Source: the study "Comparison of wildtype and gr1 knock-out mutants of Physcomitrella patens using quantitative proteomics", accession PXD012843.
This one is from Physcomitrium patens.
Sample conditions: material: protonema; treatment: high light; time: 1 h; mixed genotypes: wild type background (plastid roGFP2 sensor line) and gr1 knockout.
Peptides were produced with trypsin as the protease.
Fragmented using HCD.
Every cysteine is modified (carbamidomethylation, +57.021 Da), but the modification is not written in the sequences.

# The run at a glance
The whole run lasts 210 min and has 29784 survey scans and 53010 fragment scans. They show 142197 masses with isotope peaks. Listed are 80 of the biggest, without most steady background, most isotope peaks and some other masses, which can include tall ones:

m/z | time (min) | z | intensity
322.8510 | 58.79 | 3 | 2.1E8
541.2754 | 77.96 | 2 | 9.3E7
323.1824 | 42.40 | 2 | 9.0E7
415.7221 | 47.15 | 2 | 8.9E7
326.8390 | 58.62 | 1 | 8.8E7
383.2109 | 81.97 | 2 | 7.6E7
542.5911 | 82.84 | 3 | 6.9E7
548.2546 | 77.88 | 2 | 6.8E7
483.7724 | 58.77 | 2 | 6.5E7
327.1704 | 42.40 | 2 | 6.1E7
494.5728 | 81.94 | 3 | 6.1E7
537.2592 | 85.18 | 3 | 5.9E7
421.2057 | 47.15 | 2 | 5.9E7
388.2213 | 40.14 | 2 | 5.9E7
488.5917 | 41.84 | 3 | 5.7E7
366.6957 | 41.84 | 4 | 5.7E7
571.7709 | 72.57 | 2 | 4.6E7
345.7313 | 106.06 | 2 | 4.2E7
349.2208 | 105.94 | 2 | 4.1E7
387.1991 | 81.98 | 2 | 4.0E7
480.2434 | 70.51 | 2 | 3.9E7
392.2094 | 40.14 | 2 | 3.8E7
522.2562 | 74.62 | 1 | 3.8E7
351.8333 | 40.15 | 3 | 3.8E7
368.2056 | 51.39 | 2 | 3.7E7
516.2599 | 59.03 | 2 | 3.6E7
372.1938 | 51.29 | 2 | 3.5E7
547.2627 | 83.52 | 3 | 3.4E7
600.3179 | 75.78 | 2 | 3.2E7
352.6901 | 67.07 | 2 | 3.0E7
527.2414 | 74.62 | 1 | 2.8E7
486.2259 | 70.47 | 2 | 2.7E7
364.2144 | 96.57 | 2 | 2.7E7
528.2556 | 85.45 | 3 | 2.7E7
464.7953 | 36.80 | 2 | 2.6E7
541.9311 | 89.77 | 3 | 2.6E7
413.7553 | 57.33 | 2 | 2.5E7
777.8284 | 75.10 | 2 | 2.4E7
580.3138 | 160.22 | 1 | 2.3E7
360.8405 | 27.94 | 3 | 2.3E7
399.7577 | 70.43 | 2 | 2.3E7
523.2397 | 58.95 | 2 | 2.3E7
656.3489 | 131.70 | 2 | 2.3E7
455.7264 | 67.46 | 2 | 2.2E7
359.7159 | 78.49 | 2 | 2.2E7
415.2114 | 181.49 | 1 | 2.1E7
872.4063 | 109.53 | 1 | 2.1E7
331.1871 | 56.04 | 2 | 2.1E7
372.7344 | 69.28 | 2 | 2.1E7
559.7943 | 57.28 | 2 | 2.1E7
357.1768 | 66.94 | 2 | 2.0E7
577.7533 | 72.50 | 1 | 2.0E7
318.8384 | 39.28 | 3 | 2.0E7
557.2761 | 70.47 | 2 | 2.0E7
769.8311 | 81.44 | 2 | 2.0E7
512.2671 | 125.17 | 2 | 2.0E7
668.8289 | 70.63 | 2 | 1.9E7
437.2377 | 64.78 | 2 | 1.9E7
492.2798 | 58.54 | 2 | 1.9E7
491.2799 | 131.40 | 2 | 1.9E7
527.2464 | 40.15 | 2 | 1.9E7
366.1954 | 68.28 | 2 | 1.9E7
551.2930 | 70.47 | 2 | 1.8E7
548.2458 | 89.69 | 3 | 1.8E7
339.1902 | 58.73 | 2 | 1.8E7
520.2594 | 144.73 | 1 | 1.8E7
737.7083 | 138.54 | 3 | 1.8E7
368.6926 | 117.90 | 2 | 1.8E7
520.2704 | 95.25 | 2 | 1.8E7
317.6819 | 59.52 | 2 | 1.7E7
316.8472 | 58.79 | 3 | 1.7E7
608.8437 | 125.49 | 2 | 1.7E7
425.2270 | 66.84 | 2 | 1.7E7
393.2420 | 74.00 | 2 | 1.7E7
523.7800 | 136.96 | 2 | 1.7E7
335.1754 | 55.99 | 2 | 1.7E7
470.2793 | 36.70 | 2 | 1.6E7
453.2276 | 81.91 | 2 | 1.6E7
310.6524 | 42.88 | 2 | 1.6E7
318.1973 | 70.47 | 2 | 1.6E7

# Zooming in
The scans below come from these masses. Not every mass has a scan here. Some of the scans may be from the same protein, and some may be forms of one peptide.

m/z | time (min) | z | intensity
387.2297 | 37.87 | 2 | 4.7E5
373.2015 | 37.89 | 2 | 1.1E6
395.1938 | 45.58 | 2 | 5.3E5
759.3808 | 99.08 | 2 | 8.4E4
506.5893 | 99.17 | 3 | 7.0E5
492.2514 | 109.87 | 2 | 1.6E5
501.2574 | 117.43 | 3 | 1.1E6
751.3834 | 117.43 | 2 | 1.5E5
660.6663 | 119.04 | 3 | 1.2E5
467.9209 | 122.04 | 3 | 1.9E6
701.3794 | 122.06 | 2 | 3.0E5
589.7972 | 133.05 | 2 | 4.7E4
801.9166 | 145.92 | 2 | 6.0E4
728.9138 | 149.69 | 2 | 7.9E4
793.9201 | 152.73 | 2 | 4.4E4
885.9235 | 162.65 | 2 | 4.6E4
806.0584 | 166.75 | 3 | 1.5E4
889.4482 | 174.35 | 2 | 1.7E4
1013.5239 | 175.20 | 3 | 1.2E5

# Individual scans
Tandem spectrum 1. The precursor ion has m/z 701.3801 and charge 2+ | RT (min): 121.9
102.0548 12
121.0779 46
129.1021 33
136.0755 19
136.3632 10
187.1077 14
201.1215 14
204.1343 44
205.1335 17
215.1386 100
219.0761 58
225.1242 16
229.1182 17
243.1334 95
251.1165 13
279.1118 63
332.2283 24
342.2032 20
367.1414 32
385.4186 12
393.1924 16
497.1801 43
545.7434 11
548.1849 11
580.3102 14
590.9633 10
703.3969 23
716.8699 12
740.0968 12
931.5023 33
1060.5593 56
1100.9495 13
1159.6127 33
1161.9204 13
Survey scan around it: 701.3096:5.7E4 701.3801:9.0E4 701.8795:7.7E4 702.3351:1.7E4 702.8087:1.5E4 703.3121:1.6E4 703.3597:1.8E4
Assignments: 204.1343 -> y2, 332.2283 -> y3, 703.3969 -> y6, 931.5023 -> y8, 1060.5593 -> y9, 1159.6127 -> y10, 580.3102 -> y10++, 243.1334 -> b2, 342.2032 -> b3, 129.1021 -> y1-H2O, 187.1077 -> y2-NH3, 225.1242 -> b2-H2O, 102.0548 -> a1, 215.1386 -> a2, 201.1215 -> internal VE-CO, 229.1182 -> internal VE
Peptide: ELVEDIEELKGK
Probability: 99%
From: Cyanobacterial aminoacyl-tRNA synthetase CAAD domain-containing protein (LOC112276194, A0A2K1IK59)

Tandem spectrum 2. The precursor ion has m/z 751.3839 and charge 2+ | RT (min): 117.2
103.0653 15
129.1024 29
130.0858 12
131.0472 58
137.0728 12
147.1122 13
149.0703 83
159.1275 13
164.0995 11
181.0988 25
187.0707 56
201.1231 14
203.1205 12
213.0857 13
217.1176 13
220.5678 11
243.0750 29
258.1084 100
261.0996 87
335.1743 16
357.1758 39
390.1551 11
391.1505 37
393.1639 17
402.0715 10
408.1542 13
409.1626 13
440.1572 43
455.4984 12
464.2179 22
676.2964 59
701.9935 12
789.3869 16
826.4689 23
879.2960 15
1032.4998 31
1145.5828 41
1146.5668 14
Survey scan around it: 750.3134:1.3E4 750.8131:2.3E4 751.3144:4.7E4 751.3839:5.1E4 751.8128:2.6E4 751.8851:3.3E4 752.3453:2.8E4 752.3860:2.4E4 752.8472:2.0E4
Assignments: 147.1122 -> y1, 335.1743 -> y3, 464.2179 -> y4, 676.2964 -> y6, 789.3869 -> y7, 1032.4998 -> y9, 1145.5828 -> y10, 187.0707 -> b2, 258.1084 -> b3, 357.1758 -> b4, 826.4689 -> b8, 129.1024 -> y1-H2O, 130.0858 -> y1-NH3, 213.0857 -> internal PD
Peptide: DAAVLDKIPDEGMK
Probability: 99%
From: Uncharacterized protein (LOC112292110, A9SNX1)

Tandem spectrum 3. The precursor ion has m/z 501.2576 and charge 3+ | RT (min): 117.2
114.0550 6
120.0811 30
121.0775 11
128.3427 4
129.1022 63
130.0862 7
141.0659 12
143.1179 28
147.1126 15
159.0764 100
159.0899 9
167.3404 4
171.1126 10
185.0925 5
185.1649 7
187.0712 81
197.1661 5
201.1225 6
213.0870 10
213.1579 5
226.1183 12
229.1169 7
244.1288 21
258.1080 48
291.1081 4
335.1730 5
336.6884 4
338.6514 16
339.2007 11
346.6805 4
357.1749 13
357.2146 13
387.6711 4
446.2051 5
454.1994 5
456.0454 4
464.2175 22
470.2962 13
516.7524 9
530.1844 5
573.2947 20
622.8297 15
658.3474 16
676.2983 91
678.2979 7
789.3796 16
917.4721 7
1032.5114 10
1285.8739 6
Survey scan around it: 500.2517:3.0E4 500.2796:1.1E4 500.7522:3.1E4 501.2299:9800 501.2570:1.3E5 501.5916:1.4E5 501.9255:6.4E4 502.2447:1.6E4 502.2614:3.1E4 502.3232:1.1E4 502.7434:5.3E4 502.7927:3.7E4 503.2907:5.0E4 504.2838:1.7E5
Same neutral mass as scan 2, in a different charge state and at about the same time. Recurring here: scan 2's b3, b4, y1, y3, y4, y6, y7 and y9.
Assignments: 147.1126 -> y1, 335.1730 -> y3, 464.2175 -> y4, 676.2983 -> y6, 338.6514 -> y6++, 789.3796 -> y7, 917.4721 -> y8, 1032.5114 -> y9, 516.7524 -> y9++, 573.2947 -> y10++, 622.8297 -> y11++, 658.3474 -> y12++, 187.0712 -> b2, 258.1080 -> b3, 357.1749 -> b4, 129.1022 -> y1-H2O, 130.0862 -> y1-NH3, 446.2051 -> y4-H2O, 159.0764 -> a2, 143.1179 -> internal AV-CO, 171.1126 -> internal AV, 185.0925 -> internal PD-CO, 185.1649 -> internal VL-CO, 201.1225 -> internal LD-CO, 213.0870 -> internal PD, 213.1579 -> internal VL, 229.1169 -> internal LD, 244.1288 -> internal DK, 357.2146 -> internal LDK, 470.2962 -> internal LDKI
Peptide: DAAVLDKIPDEGMK
Probability: 99%
From: Uncharacterized protein (LOC112292110, A9SNX1)

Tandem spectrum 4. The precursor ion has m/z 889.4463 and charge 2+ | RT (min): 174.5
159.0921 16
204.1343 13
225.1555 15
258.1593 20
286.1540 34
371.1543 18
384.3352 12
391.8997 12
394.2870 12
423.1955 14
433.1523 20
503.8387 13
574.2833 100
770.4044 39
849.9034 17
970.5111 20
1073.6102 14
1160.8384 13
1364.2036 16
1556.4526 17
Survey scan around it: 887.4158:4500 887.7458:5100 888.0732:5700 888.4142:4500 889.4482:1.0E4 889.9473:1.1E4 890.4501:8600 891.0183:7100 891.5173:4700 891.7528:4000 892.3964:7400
Assignments: 204.1343 -> y2, 574.2833 -> y6, 770.4044 -> y8, 286.1540 -> b2, 258.1593 -> a2, 371.1543 -> internal PGTD, 433.1523 -> internal WMD, 159.0921 -> W immonium
Peptide: VWMDLYSLPVPGTDGK
Probability: 90%
From: Aconitase/3-isopropylmalate dehydratase large subunit alpha/beta/alpha domain-containing protein (LOC112281814, A9TGU1)

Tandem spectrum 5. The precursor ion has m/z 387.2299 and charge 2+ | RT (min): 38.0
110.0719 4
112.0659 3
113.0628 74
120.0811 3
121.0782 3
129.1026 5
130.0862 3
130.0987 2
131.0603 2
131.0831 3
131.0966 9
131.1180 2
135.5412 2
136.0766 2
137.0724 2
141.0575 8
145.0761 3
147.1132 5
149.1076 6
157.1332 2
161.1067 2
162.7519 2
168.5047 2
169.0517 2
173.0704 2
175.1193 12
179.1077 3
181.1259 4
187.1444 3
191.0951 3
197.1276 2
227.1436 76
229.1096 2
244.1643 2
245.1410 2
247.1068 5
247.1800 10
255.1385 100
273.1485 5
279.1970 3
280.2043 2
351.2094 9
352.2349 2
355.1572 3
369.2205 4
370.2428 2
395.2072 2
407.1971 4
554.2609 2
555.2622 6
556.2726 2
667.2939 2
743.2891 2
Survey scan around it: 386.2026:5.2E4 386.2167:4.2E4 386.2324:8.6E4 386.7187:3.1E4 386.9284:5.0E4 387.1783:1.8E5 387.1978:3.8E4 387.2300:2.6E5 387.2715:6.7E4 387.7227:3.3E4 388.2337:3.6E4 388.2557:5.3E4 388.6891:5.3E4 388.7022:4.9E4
Assignments: -
Peptide: none found

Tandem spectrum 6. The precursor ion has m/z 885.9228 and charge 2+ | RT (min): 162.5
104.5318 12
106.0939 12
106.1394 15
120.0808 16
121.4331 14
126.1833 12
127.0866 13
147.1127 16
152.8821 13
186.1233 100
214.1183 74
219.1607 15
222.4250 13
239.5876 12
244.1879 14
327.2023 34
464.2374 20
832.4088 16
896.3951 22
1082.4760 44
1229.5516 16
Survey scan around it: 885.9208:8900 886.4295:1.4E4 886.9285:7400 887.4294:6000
Assignments: 147.1127 -> y1, 464.2374 -> y4, 896.3951 -> y8, 1082.4760 -> y9, 1229.5516 -> y10, 214.1183 -> b2, 327.2023 -> b3, 832.4088 -> y8-CH4SO, 186.1233 -> a2, 120.0808 -> F immonium
Peptide: NVLTNFWGM(ox)DLTTDK
Probability: 99%
From: Small ribosomal subunit protein eS1 (LOC112275360, A9SLV9)

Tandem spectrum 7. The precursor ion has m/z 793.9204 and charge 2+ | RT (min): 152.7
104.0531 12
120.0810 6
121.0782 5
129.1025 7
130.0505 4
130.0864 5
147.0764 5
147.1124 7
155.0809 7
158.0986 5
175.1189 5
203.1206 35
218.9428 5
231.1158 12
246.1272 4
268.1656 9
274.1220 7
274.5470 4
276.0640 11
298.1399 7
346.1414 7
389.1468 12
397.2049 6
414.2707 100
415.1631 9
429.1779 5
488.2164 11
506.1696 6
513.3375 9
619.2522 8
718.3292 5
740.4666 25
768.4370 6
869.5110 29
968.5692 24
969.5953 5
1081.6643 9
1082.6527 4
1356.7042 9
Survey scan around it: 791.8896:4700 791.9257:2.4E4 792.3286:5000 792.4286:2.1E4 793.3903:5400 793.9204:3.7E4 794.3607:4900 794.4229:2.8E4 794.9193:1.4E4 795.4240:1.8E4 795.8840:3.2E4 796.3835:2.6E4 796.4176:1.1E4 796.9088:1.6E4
Assignments: 147.1124 -> y1, 414.2707 -> y4, 513.3375 -> y5, 740.4666 -> y8, 869.5110 -> y9, 968.5692 -> y10, 1081.6643 -> y11, 1356.7042 -> y13, 231.1158 -> b2, 346.1414 -> b3, 506.1696 -> b4, 619.2522 -> b5, 718.3292 -> b6, 129.1025 -> y1-H2O, 130.0864 -> y1-NH3, 203.1206 -> a2, 155.0809 -> internal PG, 246.1272 -> internal CL-CO, 268.1656 -> internal PGI, 274.1220 -> internal CL, 276.0640 -> internal DC, 389.1468 -> internal DCL, 488.2164 -> internal VDCL, 104.0531 -> M immonium
Peptide: MVDCLVEGGIVPGIK
Probability: 99%
From: Fructose-bisphosphate aldolase (LOC112283970, A0A2K1LA76)

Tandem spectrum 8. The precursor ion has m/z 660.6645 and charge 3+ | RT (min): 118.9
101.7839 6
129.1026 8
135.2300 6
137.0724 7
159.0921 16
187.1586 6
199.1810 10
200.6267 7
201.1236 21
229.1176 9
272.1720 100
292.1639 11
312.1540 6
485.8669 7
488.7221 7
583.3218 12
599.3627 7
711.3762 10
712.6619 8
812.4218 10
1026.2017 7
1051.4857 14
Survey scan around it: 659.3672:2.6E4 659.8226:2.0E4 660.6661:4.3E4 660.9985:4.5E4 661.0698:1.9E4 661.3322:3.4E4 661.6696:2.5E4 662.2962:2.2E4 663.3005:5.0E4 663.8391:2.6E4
Assignments: 272.1720 -> y2, 583.3218 -> y5, 292.1639 -> y5++, 711.3762 -> y7, 812.4218 -> y8, 229.1176 -> b2, 1051.4857 -> b9-H2O, 201.1236 -> a2, 312.1540 -> internal PVD, 159.0921 -> W immonium
Peptide: VEWTEHSVTVTGAPVDPR
Probability: 90%
From: 3-phosphoshikimate 1-carboxyvinyltransferase (LOC112273460, A0A7I4BZZ3)

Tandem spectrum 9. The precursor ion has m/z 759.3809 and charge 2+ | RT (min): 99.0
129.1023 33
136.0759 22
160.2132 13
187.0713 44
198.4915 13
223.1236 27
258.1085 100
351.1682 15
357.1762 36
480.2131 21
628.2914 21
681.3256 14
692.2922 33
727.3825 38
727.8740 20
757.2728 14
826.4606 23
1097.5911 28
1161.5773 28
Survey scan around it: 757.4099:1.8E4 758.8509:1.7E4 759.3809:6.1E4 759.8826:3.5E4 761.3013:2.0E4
Against scan 2, this peptide measures about 15.99 Da heavier. Shared peaks include scan 2's b2, b3, b4 and b8. Moved by the same mass: that scan's y3 to 351.1682, y4 to 480.2131, y6 to 692.2922, y10 to 1161.5773.
Assignments: 351.1682 -> y3, 480.2131 -> y4, 692.2922 -> y6, 1161.5773 -> y10, 187.0713 -> b2, 258.1085 -> b3, 357.1762 -> b4, 826.4606 -> b8, 129.1023 -> y1-H2O, 628.2914 -> y6-CH4SO, 727.3825 -> precursor-CH4SO++
Peptide: DAAVLDKIPDEGM(ox)K
Probability: 90%
From: Uncharacterized protein (LOC112292110, A9SNX1)

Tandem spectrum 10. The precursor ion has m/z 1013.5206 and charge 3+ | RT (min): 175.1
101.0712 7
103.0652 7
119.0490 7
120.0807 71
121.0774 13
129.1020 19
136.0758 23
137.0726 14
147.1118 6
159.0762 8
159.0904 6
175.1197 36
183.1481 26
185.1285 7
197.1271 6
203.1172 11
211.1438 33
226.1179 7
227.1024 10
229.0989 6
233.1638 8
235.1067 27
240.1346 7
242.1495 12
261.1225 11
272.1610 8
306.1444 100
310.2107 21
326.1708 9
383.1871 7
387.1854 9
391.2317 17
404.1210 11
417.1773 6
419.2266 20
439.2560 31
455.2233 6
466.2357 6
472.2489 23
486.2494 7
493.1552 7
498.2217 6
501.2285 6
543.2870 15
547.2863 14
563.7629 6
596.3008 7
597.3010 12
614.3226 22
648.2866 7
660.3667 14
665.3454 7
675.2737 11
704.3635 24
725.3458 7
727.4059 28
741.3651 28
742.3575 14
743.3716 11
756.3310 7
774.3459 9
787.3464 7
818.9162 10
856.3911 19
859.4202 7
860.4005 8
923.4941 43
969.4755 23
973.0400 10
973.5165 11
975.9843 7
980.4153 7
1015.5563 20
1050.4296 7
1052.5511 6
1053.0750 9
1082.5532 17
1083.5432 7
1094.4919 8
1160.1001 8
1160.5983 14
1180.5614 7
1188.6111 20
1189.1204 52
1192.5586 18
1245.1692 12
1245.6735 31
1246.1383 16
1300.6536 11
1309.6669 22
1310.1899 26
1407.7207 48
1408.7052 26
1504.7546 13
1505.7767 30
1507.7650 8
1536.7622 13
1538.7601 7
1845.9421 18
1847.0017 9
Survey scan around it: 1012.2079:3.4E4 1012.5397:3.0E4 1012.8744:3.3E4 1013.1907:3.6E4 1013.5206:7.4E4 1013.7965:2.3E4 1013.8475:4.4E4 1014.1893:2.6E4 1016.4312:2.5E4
Assignments: 175.1197 -> y1, 597.3010 -> y5, 741.3651 -> y7, 856.3911 -> y8, 969.4755 -> y9, 1082.5532 -> y10, 1407.7207 -> y13, 704.3635 -> y13++, 1536.7622 -> y14, 1845.9421 -> y17, 923.4941 -> y17++, 973.0400 -> y18++, 235.1067 -> b2, 306.1444 -> b3, 419.2266 -> b4, 980.4153 -> b9, 1192.5586 -> b11, 1309.6669 -> b25-NH3++, 391.2317 -> a4, 272.1610 -> internal TGL, 310.2107 -> internal LVP, 326.1708 -> internal VEP, 387.1854 -> internal DTGL, 404.1210 -> internal CQD, 439.2560 -> internal PIVE, 665.3454 -> internal PIVEPE, 101.0712 -> Q immonium, 136.0758 -> Y immonium
Peptide: YAAICQDTGLVPIVEPEVLLDGSHGIDR as its M+1 isotope
Probability: 98%
From: Fructose-bisphosphate aldolase (LOC112283970, A0A2K1LA76)

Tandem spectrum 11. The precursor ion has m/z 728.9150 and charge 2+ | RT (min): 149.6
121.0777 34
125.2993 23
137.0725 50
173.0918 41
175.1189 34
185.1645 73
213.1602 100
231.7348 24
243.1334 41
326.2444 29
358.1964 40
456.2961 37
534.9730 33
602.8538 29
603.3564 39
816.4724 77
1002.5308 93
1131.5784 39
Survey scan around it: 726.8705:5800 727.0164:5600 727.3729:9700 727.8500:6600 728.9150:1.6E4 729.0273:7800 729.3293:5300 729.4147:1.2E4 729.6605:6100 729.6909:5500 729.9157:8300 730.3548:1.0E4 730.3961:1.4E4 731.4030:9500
Assignments: 175.1189 -> y1, 456.2961 -> y4, 603.3564 -> y5, 816.4724 -> y8, 1002.5308 -> y10, 1131.5784 -> y11, 213.1602 -> b2, 326.2444 -> b3, 185.1645 -> a2, 243.1334 -> internal IE
Peptide: LVIEGEGGVFPIAR
Probability: 99%
From: 3-phosphoshikimate 1-carboxyvinyltransferase (LOC112273460, A0A7I4BZZ3)

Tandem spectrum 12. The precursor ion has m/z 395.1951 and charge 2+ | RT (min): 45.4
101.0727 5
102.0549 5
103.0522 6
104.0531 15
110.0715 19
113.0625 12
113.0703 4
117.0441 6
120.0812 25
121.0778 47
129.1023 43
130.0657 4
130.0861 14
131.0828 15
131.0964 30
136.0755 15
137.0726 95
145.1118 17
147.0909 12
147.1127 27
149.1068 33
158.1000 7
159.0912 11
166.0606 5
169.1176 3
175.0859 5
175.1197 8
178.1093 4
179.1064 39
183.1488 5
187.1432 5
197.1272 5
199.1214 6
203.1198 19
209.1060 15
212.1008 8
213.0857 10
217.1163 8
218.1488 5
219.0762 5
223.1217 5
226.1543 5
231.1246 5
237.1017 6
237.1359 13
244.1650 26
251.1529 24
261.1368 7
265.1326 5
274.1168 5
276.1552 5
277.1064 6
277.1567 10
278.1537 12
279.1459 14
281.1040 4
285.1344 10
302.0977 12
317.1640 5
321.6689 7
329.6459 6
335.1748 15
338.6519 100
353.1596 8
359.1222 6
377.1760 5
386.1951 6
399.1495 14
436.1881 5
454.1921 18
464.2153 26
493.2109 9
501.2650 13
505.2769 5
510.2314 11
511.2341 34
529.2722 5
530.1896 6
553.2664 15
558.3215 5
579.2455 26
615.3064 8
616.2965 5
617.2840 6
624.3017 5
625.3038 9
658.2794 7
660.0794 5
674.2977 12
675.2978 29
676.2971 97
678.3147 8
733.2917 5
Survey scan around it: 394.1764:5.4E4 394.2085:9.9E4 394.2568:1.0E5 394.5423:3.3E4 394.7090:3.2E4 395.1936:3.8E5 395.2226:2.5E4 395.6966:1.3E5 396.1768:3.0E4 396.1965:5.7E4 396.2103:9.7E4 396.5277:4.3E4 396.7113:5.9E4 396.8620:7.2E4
Compared with scan 3, the neutral mass is about 712.38 Da lighter. Recurring here: scan 3's y1, y3, y4, y6 and y6++.
Assignments: 147.1127 -> y1, 278.1537 -> y2, 335.1748 -> y3, 464.2153 -> y4, 579.2455 -> y5, 676.2971 -> y6, 338.6519 -> y6++, 129.1023 -> y1-H2O, 130.0861 -> y1-NH3, 317.1640 -> y3-H2O, 329.6459 -> y6-H2O++, 183.1488 -> a2, 302.0977 -> internal DEG, 399.1495 -> internal PDEG, 530.1896 -> internal PDEGM, 102.0549 -> E immonium, 104.0531 -> M immonium
Peptide: IPDEGMK
Probability: 99%
From: Uncharacterized protein (LOC112292110, A9SNX1)

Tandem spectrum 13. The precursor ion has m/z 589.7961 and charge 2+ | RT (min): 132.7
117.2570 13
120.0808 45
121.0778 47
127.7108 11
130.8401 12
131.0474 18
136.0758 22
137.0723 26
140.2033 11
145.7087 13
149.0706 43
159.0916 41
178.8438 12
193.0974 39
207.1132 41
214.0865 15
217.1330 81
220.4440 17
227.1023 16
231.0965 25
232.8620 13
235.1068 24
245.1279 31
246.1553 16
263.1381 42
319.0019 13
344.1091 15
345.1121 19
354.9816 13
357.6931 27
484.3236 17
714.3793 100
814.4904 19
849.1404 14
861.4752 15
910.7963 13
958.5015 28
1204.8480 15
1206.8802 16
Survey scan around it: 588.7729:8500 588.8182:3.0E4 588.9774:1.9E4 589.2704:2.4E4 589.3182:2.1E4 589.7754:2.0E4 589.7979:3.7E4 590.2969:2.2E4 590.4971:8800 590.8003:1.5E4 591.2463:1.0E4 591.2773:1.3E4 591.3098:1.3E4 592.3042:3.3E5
Assignments: 246.1553 -> y2, 714.3793 -> y6, 357.6931 -> y6++, 958.5015 -> y8, 193.0974 -> a2, 120.0808 -> F immonium, 136.0758 -> Y immonium
Peptide: GYPFPEIEAR
Probability: 45%
From: leucine--tRNA ligase (LOC112284960, A0A2K1KBL9), if the peptide is right

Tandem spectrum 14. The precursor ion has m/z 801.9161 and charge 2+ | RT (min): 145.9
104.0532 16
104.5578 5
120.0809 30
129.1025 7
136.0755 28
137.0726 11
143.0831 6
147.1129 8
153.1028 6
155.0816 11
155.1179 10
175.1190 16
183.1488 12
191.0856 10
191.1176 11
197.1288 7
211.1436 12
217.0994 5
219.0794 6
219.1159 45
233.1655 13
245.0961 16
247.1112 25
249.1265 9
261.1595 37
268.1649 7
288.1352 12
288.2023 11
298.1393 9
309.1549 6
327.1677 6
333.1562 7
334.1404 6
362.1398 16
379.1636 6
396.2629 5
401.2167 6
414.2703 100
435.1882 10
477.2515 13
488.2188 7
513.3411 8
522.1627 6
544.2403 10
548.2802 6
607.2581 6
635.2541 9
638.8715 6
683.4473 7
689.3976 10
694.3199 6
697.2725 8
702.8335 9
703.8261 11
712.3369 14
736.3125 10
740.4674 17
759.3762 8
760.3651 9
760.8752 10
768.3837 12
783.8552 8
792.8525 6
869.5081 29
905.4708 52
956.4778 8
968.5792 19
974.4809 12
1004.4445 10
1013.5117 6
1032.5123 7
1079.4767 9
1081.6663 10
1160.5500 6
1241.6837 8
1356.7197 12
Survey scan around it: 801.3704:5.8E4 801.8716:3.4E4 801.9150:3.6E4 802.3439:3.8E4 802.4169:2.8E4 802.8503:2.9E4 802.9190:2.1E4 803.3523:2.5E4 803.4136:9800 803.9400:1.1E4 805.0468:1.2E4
Compared with scan 7, this peptide measures about 15.99 Da heavier. Recurring here: scan 7's y1, y4, y5, y8, y9, y10, y11 and y13. Shifted by that mass: that scan's b2 to 247.1112, b3 to 362.1398, b4 to 522.1627, b5 to 635.2541.
Assignments: 147.1129 -> y1, 414.2703 -> y4, 513.3411 -> y5, 683.4473 -> y7, 740.4674 -> y8, 869.5081 -> y9, 968.5792 -> y10, 1081.6663 -> y11, 1241.6837 -> y12, 1356.7197 -> y13, 247.1112 -> b2, 362.1398 -> b3, 522.1627 -> b4, 635.2541 -> b5, 129.1025 -> y1-H2O, 396.2629 -> y4-H2O, 298.1393 -> b3-CH4SO, 219.1159 -> a2, 334.1404 -> a3, 607.2581 -> a5, 268.1649 -> internal PGI, 488.2188 -> internal VDCL, 104.0532 -> M immonium
Peptide: M(ox)VDCLVEGGIVPGIK
Probability: 99%
From: Fructose-bisphosphate aldolase (LOC112283970, A0A2K1LA76)

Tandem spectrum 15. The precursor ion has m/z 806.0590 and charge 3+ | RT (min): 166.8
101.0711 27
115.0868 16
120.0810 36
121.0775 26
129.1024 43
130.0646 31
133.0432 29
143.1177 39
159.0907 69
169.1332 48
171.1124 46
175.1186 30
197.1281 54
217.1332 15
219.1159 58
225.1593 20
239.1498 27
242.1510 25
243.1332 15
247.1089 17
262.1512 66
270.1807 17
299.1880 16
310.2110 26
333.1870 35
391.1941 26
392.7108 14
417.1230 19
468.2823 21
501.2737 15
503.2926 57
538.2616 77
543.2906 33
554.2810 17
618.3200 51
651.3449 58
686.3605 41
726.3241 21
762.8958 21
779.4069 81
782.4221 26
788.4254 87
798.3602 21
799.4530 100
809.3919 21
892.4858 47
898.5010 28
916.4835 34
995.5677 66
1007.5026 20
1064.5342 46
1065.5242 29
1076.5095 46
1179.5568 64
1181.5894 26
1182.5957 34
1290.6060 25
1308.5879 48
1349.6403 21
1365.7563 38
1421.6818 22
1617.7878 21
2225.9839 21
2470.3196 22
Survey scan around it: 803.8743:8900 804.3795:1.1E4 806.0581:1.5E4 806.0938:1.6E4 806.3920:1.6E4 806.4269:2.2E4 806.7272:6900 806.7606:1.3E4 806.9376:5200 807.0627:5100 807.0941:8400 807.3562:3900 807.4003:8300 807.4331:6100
Assignments: 175.1186 -> y1, 262.1512 -> y2, 333.1870 -> y3, 503.2926 -> y5, 618.3200 -> y6, 788.4254 -> y8, 916.4835 -> y9, 1076.5095 -> y10, 171.1124 -> b2, 270.1807 -> b3, 143.1177 -> a2, 242.1510 -> internal LAG, 310.2110 -> internal LVP, 101.0711 -> Q immonium, 133.0432 -> C(cam) immonium, 159.0907 -> W immonium
Peptide: GLVPLAGSNEESWCQGLDGLASR
Probability: 99%
From: Fructose-bisphosphate aldolase (LOC112283970, A0A2K1LA76)
Further peaks fit a co-eluting peptide: KQPFGQIPVLEDGDIQIFESR/3 at m/z 806.09, with 391.1941 -> y3, 538.2616 -> y4, 651.3449 -> y5, 686.3605 -> b6, 779.4069 -> y6, 892.4858 -> y7, 995.5677 -> b9, 1064.5342 -> y9, 1179.5568 -> y10, 1421.6818 -> y12

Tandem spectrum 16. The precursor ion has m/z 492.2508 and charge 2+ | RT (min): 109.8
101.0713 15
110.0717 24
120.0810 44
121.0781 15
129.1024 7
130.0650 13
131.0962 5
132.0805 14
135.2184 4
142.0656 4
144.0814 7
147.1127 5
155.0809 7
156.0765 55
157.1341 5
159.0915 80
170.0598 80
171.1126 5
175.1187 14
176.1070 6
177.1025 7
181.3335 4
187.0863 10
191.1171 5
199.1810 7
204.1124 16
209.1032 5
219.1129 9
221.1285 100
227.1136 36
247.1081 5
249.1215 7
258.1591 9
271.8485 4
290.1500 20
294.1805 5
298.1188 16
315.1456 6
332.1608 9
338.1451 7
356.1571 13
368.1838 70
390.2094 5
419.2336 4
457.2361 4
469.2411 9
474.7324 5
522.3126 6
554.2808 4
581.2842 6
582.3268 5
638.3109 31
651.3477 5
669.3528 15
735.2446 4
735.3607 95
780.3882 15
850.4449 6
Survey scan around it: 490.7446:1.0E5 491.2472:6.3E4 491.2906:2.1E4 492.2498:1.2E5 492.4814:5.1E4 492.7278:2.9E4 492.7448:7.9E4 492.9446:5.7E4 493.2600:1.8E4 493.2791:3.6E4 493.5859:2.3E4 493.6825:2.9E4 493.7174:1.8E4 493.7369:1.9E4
Assignments: 156.0765 -> y1, 227.1136 -> y2, 356.1571 -> y3, 469.2411 -> y4, 582.3268 -> y5, 669.3528 -> y6, 315.1456 -> b2, 209.1032 -> y2-H2O, 338.1451 -> y3-H2O, 651.3477 -> y6-H2O, 780.3882 -> y7-NH3, 390.2094 -> y7-H2O++, 298.1188 -> b2-NH3, 101.0713 -> Q immonium, 110.0717 -> H immonium, 159.0915 -> W immonium
Peptide: WQSLIEAH
Probability: 99%
From: Small ribosomal subunit protein eS1 (LOC112275360, A9SLV9)

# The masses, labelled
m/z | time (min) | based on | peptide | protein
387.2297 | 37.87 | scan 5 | unknown | -
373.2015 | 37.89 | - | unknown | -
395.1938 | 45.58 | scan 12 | IPDEGMK | Uncharacterized protein (A9SNX1)
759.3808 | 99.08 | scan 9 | DAAVLDKIPDEGM(ox)K | Uncharacterized protein (A9SNX1)
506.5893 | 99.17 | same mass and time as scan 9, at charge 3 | DAAVLDKIPDEGM(ox)K | Uncharacterized protein (A9SNX1)
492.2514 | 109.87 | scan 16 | WQSLIEAH | Small ribosomal subunit protein eS1 (A9SLV9)
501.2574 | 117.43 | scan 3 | DAAVLDKIPDEGMK | Uncharacterized protein (A9SNX1)
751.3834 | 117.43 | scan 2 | DAAVLDKIPDEGMK | Uncharacterized protein (A9SNX1)
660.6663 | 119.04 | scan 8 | VEWTEHSVTVTGAPVDPR | 3-phosphoshikimate 1-carboxyvinyltransferase (A0A7I4BZZ3)
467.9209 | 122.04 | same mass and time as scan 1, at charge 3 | ELVEDIEELKGK | Cyanobacterial aminoacyl-tRNA synthetase CAAD domain-containing protein (A0A2K1IK59)
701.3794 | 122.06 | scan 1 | ELVEDIEELKGK | Cyanobacterial aminoacyl-tRNA synthetase CAAD domain-containing protein (A0A2K1IK59)
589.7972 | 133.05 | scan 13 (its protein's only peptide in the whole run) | GYPFPEIEAR (only a guess) | leucine--tRNA ligase (A0A2K1KBL9), if the peptide is right (rests on one peptide)
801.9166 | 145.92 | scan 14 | M(ox)VDCLVEGGIVPGIK | Fructose-bisphosphate aldolase (A0A2K1LA76)
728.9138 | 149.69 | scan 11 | LVIEGEGGVFPIAR | 3-phosphoshikimate 1-carboxyvinyltransferase (A0A7I4BZZ3)
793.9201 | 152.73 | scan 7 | MVDCLVEGGIVPGIK | Fructose-bisphosphate aldolase (A0A2K1LA76)
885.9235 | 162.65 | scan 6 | NVLTNFWGM(ox)DLTTDK | Small ribosomal subunit protein eS1 (A9SLV9)
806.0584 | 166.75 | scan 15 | GLVPLAGSNEESWCQGLDGLASR | Fructose-bisphosphate aldolase (A0A2K1LA76)
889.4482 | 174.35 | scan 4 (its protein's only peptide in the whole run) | VWMDLYSLPVPGTDGK | Aconitase/3-isopropylmalate dehydratase large subunit alpha/beta/alpha domain-containing protein (A9TGU1) (rests on one peptide)
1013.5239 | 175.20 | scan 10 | YAAICQDTGLVPIVEPEVLLDGSHGIDR as its M+1 isotope | Fructose-bisphosphate aldolase (A0A2K1LA76)

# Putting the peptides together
- Scans 2, 3, 9 and 12: 2 peptides of Uncharacterized protein (LOC112292110, A9SNX1). These scans cover residues 295-308 of its 311 residues.
- Scans 6 and 16: 2 peptides of Small ribosomal subunit protein eS1 (LOC112275360, A9SLV9). These scans cover residues 95-109 and 117-124 of its 263 residues.
- Scans 7, 10, 14 and 15: 3 peptides of Fructose-bisphosphate aldolase (LOC112283970, A0A2K1LA76). These scans cover residues 125-139, 143-165 and 204-231 of its 391 residues.
- Scans 8 and 11: 2 peptides of 3-phosphoshikimate 1-carboxyvinyltransferase (LOC112273460, A0A7I4BZZ3). These scans cover residues 153-166 and 387-404 of its 534 residues.